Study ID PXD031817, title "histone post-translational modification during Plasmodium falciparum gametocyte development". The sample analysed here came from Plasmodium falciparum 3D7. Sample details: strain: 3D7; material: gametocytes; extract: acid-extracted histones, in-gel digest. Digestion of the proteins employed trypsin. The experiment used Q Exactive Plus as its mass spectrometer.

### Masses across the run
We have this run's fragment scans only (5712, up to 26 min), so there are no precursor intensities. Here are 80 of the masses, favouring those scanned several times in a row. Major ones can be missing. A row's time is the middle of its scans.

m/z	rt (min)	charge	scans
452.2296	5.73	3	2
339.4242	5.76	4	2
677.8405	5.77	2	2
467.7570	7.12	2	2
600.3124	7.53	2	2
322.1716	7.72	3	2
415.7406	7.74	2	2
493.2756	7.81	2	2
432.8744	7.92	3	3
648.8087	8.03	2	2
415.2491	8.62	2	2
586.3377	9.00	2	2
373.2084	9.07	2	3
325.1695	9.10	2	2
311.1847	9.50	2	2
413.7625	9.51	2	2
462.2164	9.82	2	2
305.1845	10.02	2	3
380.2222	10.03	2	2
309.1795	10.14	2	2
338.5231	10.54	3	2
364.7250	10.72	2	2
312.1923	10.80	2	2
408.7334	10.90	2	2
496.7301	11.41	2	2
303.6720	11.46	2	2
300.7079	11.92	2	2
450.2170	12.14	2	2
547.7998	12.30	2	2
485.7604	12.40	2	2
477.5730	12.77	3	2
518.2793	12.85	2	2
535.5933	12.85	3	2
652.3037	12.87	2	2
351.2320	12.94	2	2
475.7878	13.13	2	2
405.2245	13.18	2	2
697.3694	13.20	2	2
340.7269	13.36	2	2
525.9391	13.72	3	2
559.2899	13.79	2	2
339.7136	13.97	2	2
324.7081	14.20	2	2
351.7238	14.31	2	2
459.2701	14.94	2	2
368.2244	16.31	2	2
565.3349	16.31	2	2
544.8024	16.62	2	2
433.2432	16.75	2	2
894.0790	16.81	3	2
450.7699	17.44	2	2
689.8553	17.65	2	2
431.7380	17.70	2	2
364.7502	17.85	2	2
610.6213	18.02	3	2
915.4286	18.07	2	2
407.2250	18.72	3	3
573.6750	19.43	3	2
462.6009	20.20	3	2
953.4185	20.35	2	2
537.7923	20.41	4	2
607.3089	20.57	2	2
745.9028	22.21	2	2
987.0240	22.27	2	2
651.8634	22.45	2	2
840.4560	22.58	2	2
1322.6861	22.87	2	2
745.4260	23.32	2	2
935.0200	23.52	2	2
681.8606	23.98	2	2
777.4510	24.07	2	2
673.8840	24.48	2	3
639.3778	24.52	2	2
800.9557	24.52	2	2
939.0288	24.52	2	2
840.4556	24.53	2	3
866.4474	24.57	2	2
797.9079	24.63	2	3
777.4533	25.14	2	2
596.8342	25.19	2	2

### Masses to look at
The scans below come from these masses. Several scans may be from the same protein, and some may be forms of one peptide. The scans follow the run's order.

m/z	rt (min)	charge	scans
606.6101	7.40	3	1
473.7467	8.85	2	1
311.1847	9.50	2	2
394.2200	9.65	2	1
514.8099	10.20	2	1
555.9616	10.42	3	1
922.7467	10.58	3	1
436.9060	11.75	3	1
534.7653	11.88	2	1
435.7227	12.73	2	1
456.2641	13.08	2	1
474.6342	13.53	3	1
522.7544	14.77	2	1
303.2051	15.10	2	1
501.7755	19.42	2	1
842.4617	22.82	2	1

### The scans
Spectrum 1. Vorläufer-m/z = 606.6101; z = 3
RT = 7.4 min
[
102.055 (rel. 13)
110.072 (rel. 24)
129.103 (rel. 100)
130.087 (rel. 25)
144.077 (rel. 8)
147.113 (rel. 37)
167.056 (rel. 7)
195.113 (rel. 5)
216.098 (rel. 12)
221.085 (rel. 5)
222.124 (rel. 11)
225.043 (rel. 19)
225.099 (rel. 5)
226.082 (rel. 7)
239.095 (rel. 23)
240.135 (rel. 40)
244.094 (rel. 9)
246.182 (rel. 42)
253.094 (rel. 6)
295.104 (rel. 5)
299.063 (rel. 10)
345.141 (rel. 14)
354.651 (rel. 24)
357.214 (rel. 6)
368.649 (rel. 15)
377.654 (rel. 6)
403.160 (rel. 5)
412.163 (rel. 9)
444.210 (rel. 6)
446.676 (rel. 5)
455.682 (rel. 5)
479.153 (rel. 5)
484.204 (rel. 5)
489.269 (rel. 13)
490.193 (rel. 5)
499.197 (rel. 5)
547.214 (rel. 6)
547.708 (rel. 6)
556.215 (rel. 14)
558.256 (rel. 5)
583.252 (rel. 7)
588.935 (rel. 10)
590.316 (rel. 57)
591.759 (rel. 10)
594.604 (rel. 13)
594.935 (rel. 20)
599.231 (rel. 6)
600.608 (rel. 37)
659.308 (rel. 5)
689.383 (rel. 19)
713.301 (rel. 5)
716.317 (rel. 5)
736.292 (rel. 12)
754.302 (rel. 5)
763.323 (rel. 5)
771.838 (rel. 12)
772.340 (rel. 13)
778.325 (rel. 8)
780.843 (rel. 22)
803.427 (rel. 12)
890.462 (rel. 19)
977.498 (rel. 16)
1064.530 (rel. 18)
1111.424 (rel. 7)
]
Candidates:
1. EKEDDHSSSNVTNEVK (very high)
Annotated peaks:
102.055: a1
110.072: immonium H
129.103: y1-H2O
130.087: y1-NH3
147.113: y1
216.098: internal-TN
225.099: internal-HS
226.082: internal-NE-H2O
240.135: b2-H2O
244.094: internal-NE
246.182: y2
253.094: internal-DH
345.141: internal-TNE
357.214: y3-H2O
368.649: b6-H2O²⁺
377.654: b6²⁺
412.163: b7-H2O²⁺
444.210: internal-VTNE
455.682: b8-H2O²⁺
484.204: b4-H2O
489.269: y4
499.197: b9-H2O²⁺
556.215: b10-H2O²⁺
590.316: y5
599.231: b5-H2O
600.608: precursor-H2O³⁺
689.383: y6
713.301: b13-H2O²⁺
716.317: y13²⁺
736.292: b6-H2O
754.302: b6
771.838: y14-H2O²⁺
772.340: y14-H2O²⁺ 13C
780.843: y14²⁺
803.427: y7
890.462: y8
977.498: y9
1064.530: y10
1111.424: b10-H2O

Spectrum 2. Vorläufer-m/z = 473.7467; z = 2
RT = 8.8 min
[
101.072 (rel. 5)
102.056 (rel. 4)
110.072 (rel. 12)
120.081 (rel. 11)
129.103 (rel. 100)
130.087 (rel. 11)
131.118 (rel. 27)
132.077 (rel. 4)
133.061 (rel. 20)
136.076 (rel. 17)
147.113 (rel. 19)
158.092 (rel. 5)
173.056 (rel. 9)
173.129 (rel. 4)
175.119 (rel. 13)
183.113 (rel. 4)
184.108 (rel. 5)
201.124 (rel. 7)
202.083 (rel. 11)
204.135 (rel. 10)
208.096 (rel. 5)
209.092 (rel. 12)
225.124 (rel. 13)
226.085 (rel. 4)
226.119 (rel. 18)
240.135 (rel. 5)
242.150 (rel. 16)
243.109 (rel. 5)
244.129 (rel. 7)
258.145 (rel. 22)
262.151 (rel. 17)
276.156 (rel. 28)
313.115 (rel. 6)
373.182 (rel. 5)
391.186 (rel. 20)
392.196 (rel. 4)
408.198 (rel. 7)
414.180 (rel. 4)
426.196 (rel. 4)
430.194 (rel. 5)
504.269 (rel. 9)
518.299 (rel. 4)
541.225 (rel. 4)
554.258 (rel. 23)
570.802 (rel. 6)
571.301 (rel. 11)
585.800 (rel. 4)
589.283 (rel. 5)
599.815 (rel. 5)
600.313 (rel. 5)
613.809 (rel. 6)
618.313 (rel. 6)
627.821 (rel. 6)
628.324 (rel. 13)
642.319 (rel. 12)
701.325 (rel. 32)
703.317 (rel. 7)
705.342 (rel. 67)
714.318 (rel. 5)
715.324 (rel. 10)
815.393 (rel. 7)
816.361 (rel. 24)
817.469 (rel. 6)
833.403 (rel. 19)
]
Candidates:
1. IQSNLDEK (very high)
Annotated peaks:
101.072: immonium Q
102.056: immonium E
129.103: y1-H2O
130.087: y1-NH3
147.113: y1
225.124: b2-NH3
242.150: b2
258.145: y2-H2O
276.156: y2
391.186: y3
408.198: y7-H2O²⁺
426.196: b4-NH3
430.194: internal-SNLD
504.269: y4
618.313: y5
705.342: y6
815.393: y7-H2O
833.403: y7

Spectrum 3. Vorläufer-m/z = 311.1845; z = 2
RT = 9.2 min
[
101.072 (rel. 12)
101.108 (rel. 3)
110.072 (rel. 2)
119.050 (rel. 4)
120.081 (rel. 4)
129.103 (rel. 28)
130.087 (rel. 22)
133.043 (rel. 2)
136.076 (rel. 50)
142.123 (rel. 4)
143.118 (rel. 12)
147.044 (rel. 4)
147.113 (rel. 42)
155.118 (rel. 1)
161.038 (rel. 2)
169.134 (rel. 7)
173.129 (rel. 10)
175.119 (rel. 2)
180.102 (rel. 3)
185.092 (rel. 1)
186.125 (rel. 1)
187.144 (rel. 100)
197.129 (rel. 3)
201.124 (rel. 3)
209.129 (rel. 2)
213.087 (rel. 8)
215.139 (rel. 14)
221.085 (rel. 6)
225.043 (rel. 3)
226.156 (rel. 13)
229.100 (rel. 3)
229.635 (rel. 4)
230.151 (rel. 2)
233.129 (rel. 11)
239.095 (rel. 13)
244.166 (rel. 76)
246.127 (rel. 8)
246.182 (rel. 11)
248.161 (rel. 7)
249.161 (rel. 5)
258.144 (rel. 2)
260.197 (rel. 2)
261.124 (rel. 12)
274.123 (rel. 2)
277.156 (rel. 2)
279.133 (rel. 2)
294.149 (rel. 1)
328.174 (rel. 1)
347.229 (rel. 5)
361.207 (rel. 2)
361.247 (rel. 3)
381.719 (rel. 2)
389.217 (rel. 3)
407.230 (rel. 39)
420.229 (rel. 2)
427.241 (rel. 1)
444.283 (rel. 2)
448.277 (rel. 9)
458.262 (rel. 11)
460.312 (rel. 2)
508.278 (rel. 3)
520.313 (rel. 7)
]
Candidates: unidentified

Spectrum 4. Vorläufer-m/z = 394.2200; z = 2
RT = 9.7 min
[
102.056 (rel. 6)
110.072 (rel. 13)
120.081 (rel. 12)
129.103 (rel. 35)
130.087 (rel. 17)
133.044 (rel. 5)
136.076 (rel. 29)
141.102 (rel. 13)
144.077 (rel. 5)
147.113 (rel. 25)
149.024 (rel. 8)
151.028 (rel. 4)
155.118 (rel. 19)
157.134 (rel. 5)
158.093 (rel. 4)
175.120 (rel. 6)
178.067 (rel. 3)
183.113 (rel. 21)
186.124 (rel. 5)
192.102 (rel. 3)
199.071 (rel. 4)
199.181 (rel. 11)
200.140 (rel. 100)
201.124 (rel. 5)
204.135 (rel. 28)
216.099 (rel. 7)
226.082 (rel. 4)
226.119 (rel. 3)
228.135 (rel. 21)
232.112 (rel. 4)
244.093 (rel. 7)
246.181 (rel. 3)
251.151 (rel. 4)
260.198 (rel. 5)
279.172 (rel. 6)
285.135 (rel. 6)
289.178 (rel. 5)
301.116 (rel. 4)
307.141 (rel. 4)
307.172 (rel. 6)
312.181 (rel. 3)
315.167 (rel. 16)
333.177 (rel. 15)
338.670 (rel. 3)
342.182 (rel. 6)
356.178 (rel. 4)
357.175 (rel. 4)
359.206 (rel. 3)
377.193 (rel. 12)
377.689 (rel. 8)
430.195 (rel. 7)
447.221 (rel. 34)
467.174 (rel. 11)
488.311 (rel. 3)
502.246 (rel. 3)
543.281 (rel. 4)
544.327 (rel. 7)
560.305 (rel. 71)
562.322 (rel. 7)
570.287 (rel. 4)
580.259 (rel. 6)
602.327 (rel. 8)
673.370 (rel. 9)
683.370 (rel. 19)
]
Candidates:
1. NIINEGK (high)
Annotated peaks:
102.056: immonium E
129.103: y1-H2O
130.087: y1-NH3
147.113: y1
186.124: y2-H2O
200.140: a2
204.135: y2
216.099: internal-NE-CO
226.082: internal-NE-H2O
228.135: b2
244.093: internal-NE
301.116: internal-NEG
315.167: y3-H2O
333.177: y3
357.175: internal-INE
430.195: y4-NH3
447.221: y4
543.281: y5-NH3
560.305: y5

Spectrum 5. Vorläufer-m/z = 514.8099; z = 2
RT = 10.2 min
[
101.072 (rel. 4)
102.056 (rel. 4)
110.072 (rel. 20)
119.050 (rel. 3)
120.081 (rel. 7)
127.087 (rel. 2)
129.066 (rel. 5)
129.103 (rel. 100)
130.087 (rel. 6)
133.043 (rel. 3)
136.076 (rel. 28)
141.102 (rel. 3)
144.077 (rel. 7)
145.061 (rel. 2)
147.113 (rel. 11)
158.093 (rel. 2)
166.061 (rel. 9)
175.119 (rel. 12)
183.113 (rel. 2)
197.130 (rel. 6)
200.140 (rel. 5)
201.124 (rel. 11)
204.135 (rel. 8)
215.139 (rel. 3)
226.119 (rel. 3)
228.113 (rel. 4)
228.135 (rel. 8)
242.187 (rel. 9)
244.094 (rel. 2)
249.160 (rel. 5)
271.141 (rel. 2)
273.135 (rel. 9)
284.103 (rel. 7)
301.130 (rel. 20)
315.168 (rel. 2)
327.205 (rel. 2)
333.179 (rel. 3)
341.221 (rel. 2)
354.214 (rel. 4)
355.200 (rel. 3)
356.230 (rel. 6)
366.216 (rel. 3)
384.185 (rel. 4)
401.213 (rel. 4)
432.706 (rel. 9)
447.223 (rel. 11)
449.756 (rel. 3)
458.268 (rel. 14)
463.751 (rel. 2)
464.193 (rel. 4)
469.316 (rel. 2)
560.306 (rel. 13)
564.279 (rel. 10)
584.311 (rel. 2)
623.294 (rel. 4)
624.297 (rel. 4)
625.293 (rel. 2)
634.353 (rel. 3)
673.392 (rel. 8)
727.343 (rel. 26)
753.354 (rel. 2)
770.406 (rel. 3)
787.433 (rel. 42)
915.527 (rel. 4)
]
Compared with scan 4, this peptide measures about 241.18 Da heavier. The peaks in common include scan 4's y1, y2, y3, y4 and y5. Moved by the same mass: scan 4's b2 to 469.316 (b4 here).
Candidates:
1. IKNIINEGK (very high)
Annotated peaks:
102.056: immonium E
129.103: y1-H2O
130.087: y1-NH3
147.113: y1
204.135: y2
242.187: b2
315.168: y3-H2O
333.179: y3
341.221: internal-NII
356.230: b3
447.223: y4
449.756: y8-NH3²⁺
458.268: y8²⁺
469.316: b4
560.306: y5
673.392: y6
770.406: y7-NH3
787.433: y7
915.527: y8

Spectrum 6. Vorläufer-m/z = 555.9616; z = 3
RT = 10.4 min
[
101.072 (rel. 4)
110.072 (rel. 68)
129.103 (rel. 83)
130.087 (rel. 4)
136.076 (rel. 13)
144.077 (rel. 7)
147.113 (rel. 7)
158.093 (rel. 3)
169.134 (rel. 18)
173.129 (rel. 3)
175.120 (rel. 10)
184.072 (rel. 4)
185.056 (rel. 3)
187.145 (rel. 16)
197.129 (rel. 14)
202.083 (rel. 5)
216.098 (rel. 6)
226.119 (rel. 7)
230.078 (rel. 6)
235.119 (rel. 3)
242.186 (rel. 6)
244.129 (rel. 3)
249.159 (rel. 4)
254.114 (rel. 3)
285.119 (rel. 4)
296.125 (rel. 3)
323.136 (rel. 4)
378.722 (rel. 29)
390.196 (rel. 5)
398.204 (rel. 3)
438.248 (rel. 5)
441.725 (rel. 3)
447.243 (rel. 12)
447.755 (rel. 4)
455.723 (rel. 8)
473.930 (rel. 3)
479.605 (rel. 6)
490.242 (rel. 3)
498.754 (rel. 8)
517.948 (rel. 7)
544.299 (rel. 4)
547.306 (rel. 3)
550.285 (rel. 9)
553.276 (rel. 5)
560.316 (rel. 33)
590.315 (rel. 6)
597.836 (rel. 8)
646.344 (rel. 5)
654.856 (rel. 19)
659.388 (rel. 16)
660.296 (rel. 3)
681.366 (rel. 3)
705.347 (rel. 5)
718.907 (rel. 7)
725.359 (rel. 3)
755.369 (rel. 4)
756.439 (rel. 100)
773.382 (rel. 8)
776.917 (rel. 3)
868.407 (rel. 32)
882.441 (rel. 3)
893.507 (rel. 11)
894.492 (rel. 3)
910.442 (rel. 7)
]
Candidates:
1. NDKNTSIHPVINASR (very high)
Annotated peaks:
110.072: immonium H
158.093: y1-NH3
169.134: internal-PV-CO
175.120: y1
197.129: internal-PV
202.083: a2
216.098: internal-NT
230.078: b2
235.119: internal-HP
244.129: internal-DK
378.722: y7²⁺
438.248: y8-H2O²⁺
455.723: b8²⁺
479.605: y13³⁺
517.948: y14³⁺
547.306: y10²⁺
550.285: precursor-NH3³⁺
560.316: y5
597.836: y11²⁺
646.344: y12-NH3²⁺
654.856: y12²⁺
659.388: y6
660.296: b6
718.907: y13²⁺
755.369: b7-H2O
756.439: y7
773.382: b7
882.441: a8
893.507: y8
910.442: b8

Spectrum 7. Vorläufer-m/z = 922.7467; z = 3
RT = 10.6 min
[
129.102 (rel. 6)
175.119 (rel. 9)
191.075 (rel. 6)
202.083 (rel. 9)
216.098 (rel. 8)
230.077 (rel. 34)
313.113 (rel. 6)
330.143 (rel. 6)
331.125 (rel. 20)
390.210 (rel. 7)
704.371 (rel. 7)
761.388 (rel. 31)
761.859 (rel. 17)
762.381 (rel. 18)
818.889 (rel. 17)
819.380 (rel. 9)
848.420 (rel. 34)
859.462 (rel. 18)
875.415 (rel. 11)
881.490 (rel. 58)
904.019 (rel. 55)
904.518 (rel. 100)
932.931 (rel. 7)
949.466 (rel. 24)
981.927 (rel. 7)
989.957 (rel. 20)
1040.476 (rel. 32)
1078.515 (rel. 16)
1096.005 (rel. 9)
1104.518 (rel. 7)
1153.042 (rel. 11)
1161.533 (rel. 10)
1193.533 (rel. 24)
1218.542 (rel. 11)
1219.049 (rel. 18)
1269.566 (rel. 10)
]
Candidates:
1. NDTNNQTNDLNSNKDETSGSQVTNR (very high)
Annotated peaks:
175.119: y1
202.083: a2
216.098: internal-TN
230.077: b2
313.113: b3-H2O
330.143: internal-TNN
331.125: b3
390.210: y3
704.371: y6
761.388: y7
761.859: y14²⁺
818.889: y15²⁺
848.420: y8
875.415: y16²⁺
932.931: y17²⁺
949.466: y9
989.957: y18²⁺
1040.476: y19²⁺
1078.515: y10
1096.005: y20-NH3²⁺
1104.518: y20²⁺
1161.533: y21²⁺
1193.533: y11
1218.542: y22²⁺
1219.049: y22²⁺ 13C

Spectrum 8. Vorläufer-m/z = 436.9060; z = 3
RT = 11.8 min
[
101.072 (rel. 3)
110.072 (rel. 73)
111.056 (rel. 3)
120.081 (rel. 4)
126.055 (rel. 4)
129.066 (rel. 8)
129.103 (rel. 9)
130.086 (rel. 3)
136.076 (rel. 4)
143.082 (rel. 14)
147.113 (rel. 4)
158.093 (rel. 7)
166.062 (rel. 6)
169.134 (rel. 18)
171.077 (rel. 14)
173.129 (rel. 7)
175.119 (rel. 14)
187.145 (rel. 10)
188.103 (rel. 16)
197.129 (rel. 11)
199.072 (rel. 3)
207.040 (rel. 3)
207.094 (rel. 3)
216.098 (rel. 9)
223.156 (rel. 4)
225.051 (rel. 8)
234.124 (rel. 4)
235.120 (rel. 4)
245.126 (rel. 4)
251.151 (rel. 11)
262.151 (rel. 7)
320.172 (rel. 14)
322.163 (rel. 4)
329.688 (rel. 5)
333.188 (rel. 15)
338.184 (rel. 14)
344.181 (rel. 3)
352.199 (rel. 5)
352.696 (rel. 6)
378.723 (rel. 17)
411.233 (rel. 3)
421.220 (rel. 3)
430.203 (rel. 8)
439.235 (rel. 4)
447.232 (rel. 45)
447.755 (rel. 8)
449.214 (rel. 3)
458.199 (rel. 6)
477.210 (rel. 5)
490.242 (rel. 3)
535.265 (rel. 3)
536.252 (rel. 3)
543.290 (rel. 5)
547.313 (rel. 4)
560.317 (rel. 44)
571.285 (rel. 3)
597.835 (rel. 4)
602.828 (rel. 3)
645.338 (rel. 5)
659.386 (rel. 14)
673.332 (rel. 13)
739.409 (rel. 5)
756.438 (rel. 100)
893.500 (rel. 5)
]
Compared with scan 6, the neutral mass is about 357.17 Da lighter. The peaks in common include scan 6's y1, y5, y6, y7, y7²⁺, y8, y10²⁺ and y11²⁺.
Candidates:
1. NTSIHPVINASR (very high)
Annotated peaks:
110.072: immonium H
158.093: y1-NH3
169.134: internal-PV-CO
175.119: y1
188.103: a2
197.129: internal-PV
199.072: b2-NH3
216.098: b2
223.156: internal-IH-CO
235.120: internal-HP
245.126: y2-NH3
251.151: internal-IH
262.151: y2
320.172: internal-SIH-H2O
333.188: y3
338.184: internal-SIH
378.723: y7²⁺
430.203: y4-NH3
439.235: internal-TSIH
447.232: y4
535.265: b5-H2O
536.252: b5-NH3
543.290: y5-NH3
547.313: y10²⁺
560.317: y5
597.835: y11²⁺
659.386: y6
739.409: y7-NH3
756.438: y7
893.500: y8

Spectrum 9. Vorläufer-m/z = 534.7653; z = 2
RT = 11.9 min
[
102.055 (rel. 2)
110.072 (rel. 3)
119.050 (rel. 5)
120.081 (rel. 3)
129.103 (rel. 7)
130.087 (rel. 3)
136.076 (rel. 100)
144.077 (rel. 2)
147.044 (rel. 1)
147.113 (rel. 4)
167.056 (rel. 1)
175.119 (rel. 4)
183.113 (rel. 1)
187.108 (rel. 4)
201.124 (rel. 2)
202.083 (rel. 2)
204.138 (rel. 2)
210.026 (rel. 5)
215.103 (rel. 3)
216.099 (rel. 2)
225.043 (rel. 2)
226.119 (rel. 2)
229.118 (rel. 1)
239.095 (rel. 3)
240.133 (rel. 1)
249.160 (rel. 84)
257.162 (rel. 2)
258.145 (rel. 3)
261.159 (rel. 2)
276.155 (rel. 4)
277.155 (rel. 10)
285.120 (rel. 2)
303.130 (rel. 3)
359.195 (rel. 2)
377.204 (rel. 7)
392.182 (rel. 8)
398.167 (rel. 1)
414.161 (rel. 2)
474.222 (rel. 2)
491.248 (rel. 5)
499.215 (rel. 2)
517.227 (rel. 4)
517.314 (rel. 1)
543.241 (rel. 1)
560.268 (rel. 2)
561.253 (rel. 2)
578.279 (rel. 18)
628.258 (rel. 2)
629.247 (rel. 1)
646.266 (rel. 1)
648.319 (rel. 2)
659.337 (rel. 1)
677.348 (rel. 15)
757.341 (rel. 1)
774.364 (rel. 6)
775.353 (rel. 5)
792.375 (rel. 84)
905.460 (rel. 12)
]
Candidates:
1. YIDVSNTEK (very high)
Annotated peaks:
102.055: immonium E
129.103: y1-H2O
130.087: y1-NH3
136.076: immonium Y
147.113: y1
187.108: internal-VS
201.124: internal-ID-CO
202.083: internal-SN
215.103: internal-DV
216.099: internal-NT
229.118: internal-ID
249.160: a2
258.145: y2-H2O
276.155: y2
277.155: b2
285.120: internal-SNT-H2O
303.130: internal-SNT
359.195: y3-H2O
377.204: y3
392.182: b3
474.222: y4-NH3
491.248: b4
560.268: b5-H2O
561.253: y5-NH3
578.279: b5
659.337: y6-H2O
677.348: y6
774.364: y7-H2O
792.375: y7
905.460: y8

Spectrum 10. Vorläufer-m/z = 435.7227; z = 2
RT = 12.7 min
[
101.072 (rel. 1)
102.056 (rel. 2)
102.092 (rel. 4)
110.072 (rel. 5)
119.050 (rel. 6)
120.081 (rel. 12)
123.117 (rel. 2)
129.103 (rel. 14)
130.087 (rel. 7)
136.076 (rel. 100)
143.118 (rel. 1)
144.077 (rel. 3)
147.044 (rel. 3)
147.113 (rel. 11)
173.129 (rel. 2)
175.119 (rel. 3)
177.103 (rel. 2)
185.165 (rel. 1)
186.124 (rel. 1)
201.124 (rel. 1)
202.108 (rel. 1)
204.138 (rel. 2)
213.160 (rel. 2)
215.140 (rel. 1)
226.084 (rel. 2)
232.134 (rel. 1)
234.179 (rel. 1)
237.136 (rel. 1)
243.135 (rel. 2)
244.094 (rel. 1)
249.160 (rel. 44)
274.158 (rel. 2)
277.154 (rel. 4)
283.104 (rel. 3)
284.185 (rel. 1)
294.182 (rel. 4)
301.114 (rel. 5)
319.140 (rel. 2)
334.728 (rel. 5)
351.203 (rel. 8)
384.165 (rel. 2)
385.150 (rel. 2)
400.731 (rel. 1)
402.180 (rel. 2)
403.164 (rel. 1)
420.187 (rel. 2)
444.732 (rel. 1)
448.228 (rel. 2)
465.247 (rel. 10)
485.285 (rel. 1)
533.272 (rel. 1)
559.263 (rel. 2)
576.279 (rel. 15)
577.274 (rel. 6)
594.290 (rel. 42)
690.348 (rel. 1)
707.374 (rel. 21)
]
Candidates:
1. YIENGFK (very high)
Annotated peaks:
102.056: immonium E
120.081: immonium F
129.103: y1-H2O
130.087: y1-NH3
136.076: immonium Y
147.113: y1
215.140: internal-IE-CO
226.084: internal-EN-H2O
243.135: internal-IE
244.094: internal-EN
249.160: a2
277.154: b2
283.104: internal-ENG-H2O
294.182: y2
301.114: internal-ENG
319.140: internal-NGF
351.203: y3
465.247: y4
576.279: y5-H2O
594.290: y5
690.348: y6-NH3
707.374: y6

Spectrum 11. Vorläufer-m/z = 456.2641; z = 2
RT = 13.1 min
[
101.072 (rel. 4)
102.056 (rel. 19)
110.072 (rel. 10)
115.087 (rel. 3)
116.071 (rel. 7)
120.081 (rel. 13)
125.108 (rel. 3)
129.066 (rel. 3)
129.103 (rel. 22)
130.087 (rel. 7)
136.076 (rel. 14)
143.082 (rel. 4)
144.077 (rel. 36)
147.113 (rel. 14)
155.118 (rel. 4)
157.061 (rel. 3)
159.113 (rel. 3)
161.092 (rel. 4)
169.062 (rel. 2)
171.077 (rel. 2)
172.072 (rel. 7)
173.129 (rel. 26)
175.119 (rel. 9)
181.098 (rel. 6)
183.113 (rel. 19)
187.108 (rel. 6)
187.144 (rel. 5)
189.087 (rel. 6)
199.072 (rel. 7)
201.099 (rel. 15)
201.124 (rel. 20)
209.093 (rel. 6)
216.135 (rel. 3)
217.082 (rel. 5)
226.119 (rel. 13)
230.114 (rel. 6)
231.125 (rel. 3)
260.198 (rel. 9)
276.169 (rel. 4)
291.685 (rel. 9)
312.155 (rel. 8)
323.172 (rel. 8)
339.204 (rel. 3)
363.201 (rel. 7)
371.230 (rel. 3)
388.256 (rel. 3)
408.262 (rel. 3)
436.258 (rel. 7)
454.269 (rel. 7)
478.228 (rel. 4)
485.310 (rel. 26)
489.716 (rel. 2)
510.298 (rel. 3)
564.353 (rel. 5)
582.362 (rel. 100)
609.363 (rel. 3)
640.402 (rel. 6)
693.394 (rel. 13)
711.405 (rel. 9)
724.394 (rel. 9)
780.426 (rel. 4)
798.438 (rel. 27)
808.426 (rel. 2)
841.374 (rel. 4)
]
Candidates:
1. LSEPPQIK (very high)
Annotated peaks:
101.072: immonium Q
102.056: immonium E
129.103: y1-H2O
130.087: y1-NH3
147.113: y1
173.129: a2
183.113: b2-H2O
189.087: internal-SE-CO
199.072: internal-SE-H2O
201.124: b2
217.082: internal-SE
226.119: internal-PQ
260.198: y2
291.685: y5²⁺
312.155: b3-H2O
323.172: internal-PPQ
339.204: internal-PQI
371.230: y3-NH3
388.256: y3
436.258: internal-PPQI
485.310: y4
582.362: y5
693.394: y6-H2O
711.405: y6
780.426: y7-H2O
798.438: y7

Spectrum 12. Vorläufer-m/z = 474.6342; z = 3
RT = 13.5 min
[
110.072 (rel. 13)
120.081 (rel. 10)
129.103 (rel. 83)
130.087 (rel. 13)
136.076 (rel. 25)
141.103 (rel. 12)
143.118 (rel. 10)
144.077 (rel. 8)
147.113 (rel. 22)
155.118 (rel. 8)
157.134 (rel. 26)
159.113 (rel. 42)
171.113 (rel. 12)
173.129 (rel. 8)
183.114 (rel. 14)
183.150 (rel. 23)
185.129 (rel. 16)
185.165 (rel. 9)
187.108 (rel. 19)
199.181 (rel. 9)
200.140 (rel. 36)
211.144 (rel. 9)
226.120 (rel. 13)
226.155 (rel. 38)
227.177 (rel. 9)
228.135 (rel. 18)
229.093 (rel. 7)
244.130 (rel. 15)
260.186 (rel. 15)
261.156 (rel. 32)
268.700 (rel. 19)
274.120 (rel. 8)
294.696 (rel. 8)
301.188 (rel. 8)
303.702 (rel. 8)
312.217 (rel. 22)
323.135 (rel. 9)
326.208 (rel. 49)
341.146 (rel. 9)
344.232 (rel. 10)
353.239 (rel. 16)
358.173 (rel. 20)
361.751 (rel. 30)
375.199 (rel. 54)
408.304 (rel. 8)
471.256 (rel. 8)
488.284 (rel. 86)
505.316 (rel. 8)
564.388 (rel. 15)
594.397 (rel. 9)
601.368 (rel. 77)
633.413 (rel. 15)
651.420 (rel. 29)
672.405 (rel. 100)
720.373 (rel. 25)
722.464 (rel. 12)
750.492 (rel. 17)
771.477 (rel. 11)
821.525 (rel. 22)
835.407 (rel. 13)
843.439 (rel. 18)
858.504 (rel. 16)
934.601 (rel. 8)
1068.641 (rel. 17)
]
Candidates:
1. KPKPISVALLNNK (very high)
Annotated peaks:
129.103: y1-H2O
130.087: y1-NH3
143.118: internal-VA-CO
147.113: y1
157.134: internal-AL-CO
159.113: internal-SV-CO
171.113: internal-VA
183.150: internal-PI-CO
185.129: internal-AL
187.108: internal-SV
199.181: internal-LL-CO
200.140: internal-LN-CO
211.144: internal-PI
226.155: b2
227.177: internal-LL
228.135: internal-LN
229.093: internal-NN
244.130: y2-NH3
261.156: y2
301.188: y5²⁺
358.173: y3-NH3
375.199: y3
471.256: y4-NH3
488.284: y4
564.388: b5
601.368: y5
633.413: b6-H2O
651.420: b6
672.405: y6
750.492: b7
771.477: y7
821.525: b8
858.504: y8
1068.641: y10

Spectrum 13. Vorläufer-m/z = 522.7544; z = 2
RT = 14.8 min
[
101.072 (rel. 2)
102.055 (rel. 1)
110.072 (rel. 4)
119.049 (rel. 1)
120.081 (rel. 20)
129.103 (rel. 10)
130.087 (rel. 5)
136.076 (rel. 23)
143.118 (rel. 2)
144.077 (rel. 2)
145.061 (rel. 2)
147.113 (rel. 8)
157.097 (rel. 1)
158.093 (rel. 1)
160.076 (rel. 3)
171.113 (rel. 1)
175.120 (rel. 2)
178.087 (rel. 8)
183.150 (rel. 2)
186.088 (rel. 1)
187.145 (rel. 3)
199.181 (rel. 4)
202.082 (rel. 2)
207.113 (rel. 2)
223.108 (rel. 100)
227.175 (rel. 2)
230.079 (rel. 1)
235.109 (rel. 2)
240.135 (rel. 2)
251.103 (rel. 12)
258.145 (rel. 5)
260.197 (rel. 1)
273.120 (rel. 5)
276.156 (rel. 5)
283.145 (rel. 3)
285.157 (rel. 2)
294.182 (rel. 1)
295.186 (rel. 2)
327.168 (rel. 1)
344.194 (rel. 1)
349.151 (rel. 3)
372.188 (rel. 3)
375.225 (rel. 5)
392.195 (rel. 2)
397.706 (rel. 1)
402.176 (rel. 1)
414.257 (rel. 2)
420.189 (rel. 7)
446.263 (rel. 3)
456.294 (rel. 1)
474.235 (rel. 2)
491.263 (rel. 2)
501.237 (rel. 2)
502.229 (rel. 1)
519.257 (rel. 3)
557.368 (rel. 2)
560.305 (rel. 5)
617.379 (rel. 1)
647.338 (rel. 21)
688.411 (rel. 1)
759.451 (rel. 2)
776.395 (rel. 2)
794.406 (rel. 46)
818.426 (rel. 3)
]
Candidates:
1. SYFSNAVEK (very high)
Annotated peaks:
102.055: immonium E
120.081: immonium F
129.103: y1-H2O
130.087: y1-NH3
136.076: immonium Y
143.118: internal-AV-CO
147.113: y1
158.093: internal-NA-CO
171.113: internal-AV
186.088: internal-NA
202.082: internal-SN
207.113: internal-FS-CO
223.108: a2
235.109: internal-FS
251.103: b2
258.145: y2-H2O
273.120: internal-SNA
276.156: y2
285.157: internal-NAV
349.151: internal-FSN
372.188: internal-SNAV
375.225: y3
397.706: y7²⁺
420.189: internal-FSNA
446.263: y4
560.305: y5
647.338: y6
776.395: y7-H2O
794.406: y7

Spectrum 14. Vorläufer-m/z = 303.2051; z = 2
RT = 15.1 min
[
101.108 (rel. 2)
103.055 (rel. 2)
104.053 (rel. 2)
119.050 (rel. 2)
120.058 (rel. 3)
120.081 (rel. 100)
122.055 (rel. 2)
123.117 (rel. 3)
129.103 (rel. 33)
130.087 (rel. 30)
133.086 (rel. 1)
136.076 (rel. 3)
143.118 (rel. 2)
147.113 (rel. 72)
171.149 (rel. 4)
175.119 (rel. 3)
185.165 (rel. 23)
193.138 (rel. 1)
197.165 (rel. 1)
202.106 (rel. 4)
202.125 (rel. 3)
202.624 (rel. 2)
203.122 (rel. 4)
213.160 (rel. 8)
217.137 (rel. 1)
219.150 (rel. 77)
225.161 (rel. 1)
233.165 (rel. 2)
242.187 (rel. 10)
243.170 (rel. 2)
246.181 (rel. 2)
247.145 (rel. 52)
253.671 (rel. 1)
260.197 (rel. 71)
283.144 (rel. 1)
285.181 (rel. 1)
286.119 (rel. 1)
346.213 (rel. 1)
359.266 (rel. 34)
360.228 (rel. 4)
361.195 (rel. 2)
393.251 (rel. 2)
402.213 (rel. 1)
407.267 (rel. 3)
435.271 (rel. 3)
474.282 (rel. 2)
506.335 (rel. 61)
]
Candidates: none found

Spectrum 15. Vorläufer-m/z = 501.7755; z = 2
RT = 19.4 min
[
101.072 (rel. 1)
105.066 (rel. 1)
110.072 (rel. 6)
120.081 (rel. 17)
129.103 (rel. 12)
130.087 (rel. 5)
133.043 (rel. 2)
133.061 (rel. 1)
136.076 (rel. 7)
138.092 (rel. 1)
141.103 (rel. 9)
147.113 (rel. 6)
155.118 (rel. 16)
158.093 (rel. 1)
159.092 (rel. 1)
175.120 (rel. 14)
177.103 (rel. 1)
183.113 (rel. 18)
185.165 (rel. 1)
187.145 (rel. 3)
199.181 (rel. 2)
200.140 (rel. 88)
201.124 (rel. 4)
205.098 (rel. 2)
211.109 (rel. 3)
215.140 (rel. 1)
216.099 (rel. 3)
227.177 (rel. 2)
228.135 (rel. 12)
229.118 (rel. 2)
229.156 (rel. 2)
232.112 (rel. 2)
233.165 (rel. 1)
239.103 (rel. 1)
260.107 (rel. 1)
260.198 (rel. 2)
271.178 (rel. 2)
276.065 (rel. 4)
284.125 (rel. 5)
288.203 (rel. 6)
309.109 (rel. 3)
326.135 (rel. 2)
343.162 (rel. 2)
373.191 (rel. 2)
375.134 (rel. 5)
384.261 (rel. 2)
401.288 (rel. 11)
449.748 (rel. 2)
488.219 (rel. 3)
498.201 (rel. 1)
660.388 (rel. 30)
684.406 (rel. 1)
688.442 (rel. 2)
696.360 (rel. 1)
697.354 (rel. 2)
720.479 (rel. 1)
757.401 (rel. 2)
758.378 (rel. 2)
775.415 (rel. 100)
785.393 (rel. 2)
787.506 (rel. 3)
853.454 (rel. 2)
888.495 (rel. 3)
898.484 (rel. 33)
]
Candidates:
1. NIDC(+57.02)VLLR (very high)
Annotated peaks:
133.043: immonium C(cam)
158.093: y1-NH3
175.120: y1
199.181: internal-LL-CO
200.140: a2
201.124: internal-ID-CO
211.109: b2-NH3
227.177: internal-LL
228.135: b2
229.118: internal-ID
232.112: internal-C(+57.02)V-CO
260.107: internal-C(+57.02)V
271.178: y2-NH3
276.065: internal-DC(+57.02)
288.203: y2
326.135: b3-NH3
343.162: b3
373.191: internal-C(+57.02)VL
375.134: internal-DC(+57.02)V
384.261: y3-NH3
401.288: y3
488.219: internal-IDC(+57.02)V
660.388: y5
757.401: y6-H2O
775.415: y6
888.495: y7

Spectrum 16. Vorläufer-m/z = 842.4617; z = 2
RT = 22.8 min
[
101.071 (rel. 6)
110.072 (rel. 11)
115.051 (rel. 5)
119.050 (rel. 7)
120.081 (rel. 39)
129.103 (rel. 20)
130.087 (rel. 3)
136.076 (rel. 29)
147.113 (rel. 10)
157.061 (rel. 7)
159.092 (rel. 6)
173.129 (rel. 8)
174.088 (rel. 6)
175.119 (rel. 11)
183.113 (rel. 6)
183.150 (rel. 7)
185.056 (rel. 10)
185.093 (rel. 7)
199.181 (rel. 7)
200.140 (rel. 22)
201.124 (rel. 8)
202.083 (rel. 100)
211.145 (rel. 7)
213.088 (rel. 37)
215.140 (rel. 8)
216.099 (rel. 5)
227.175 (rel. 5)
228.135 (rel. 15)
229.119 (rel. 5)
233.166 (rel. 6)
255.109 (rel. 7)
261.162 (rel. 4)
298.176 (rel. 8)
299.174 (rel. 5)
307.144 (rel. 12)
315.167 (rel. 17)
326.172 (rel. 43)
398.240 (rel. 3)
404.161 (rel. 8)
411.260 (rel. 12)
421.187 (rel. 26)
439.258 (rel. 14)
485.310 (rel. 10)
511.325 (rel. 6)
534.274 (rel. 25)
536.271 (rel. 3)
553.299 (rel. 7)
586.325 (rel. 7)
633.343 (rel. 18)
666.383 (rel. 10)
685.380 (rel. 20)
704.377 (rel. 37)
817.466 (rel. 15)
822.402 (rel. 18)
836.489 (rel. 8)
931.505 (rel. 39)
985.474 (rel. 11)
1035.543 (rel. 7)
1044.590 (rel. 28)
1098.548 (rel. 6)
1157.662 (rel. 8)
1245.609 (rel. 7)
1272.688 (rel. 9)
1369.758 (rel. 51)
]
Candidates:
1. SNLPDILNIAVINC(+57.02)K (very high)
Annotated peaks:
129.103: y1-H2O
130.087: y1-NH3
147.113: y1
174.088: a2
183.150: internal-LP-CO
185.056: b2-NH3
185.093: internal-PD-CO
199.181: internal-IL-CO
200.140: internal-NL-CO
201.124: internal-DI-CO
202.083: b2
211.145: internal-LP
213.088: internal-PD
227.175: internal-IL
228.135: internal-NL
229.119: internal-DI
299.174: internal-NIA
307.144: y2
315.167: b3
326.172: internal-LPD
398.240: internal-NIAV
404.161: y3-NH3
421.187: y3
439.258: internal-LPDI
534.274: y4
553.299: internal-PDILN
633.343: y5
666.383: internal-PDILNI
685.380: y12²⁺
704.377: y6
817.466: y7
931.505: y8
1044.590: y9
1369.758: y12

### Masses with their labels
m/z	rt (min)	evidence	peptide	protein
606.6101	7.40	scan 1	EKEDDHSSSNVTNEVK	Uncharacterized protein (Q8IKN7)
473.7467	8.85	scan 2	IQSNLDEK	GTP-binding protein, putative (Q8IKL1)
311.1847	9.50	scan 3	unlabelled	-
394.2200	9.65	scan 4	NIINEGK	AK1
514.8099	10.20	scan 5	IKNIINEGK	AK1
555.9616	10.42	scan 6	NDKNTSIHPVINASR	Uncharacterized protein (Q8IKN7)
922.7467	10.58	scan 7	NDTNNQTNDLNSNKDETSGSQVTNR	GTP-binding protein, putative (Q8IKL1)
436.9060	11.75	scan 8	NTSIHPVINASR	Uncharacterized protein (Q8IKN7)
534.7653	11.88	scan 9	YIDVSNTEK	Uncharacterized protein (Q8IKN7)
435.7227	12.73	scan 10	YIENGFK	GTP-binding protein, putative (Q8IKL1)
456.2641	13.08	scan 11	LSEPPQIK	Uncharacterized protein (Q8IKN7)
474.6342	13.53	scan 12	KPKPISVALLNNK	Uncharacterized protein (Q8IKN7)
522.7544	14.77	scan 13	SYFSNAVEK	GTP-binding protein, putative (Q8IKL1)
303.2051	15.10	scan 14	unlabelled	-
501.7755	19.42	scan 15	NIDC(+57.02)VLLR	GTP-binding protein, putative (Q8IKL1)
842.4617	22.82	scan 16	SNLPDILNIAVINC(+57.02)K	Uncharacterized protein (Q8IKN7)

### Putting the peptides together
- Scans 1, 6, 8, 9, 11, 12 and 16: 7 peptides of Uncharacterized protein (PF3D7_1459400, Q8IKN7). These scans cover residues 10-25, 84-92, 109-138, 167-179 and 324-331 of its 340 residues.
- Scans 2, 7, 10, 13 and 15: 5 peptides of GTP-binding protein, putative (PF3D7_1462300, Q8IKL1). These scans cover residues 190-196, 481-488, 564-588, 878-886 and 1108-1115 of its 1357 residues.
- Scans 4 and 5: 2 peptides of Adenylate kinase 1 (AK1, Q8IJV6). These scans cover residues 77-85 of its 242 residues.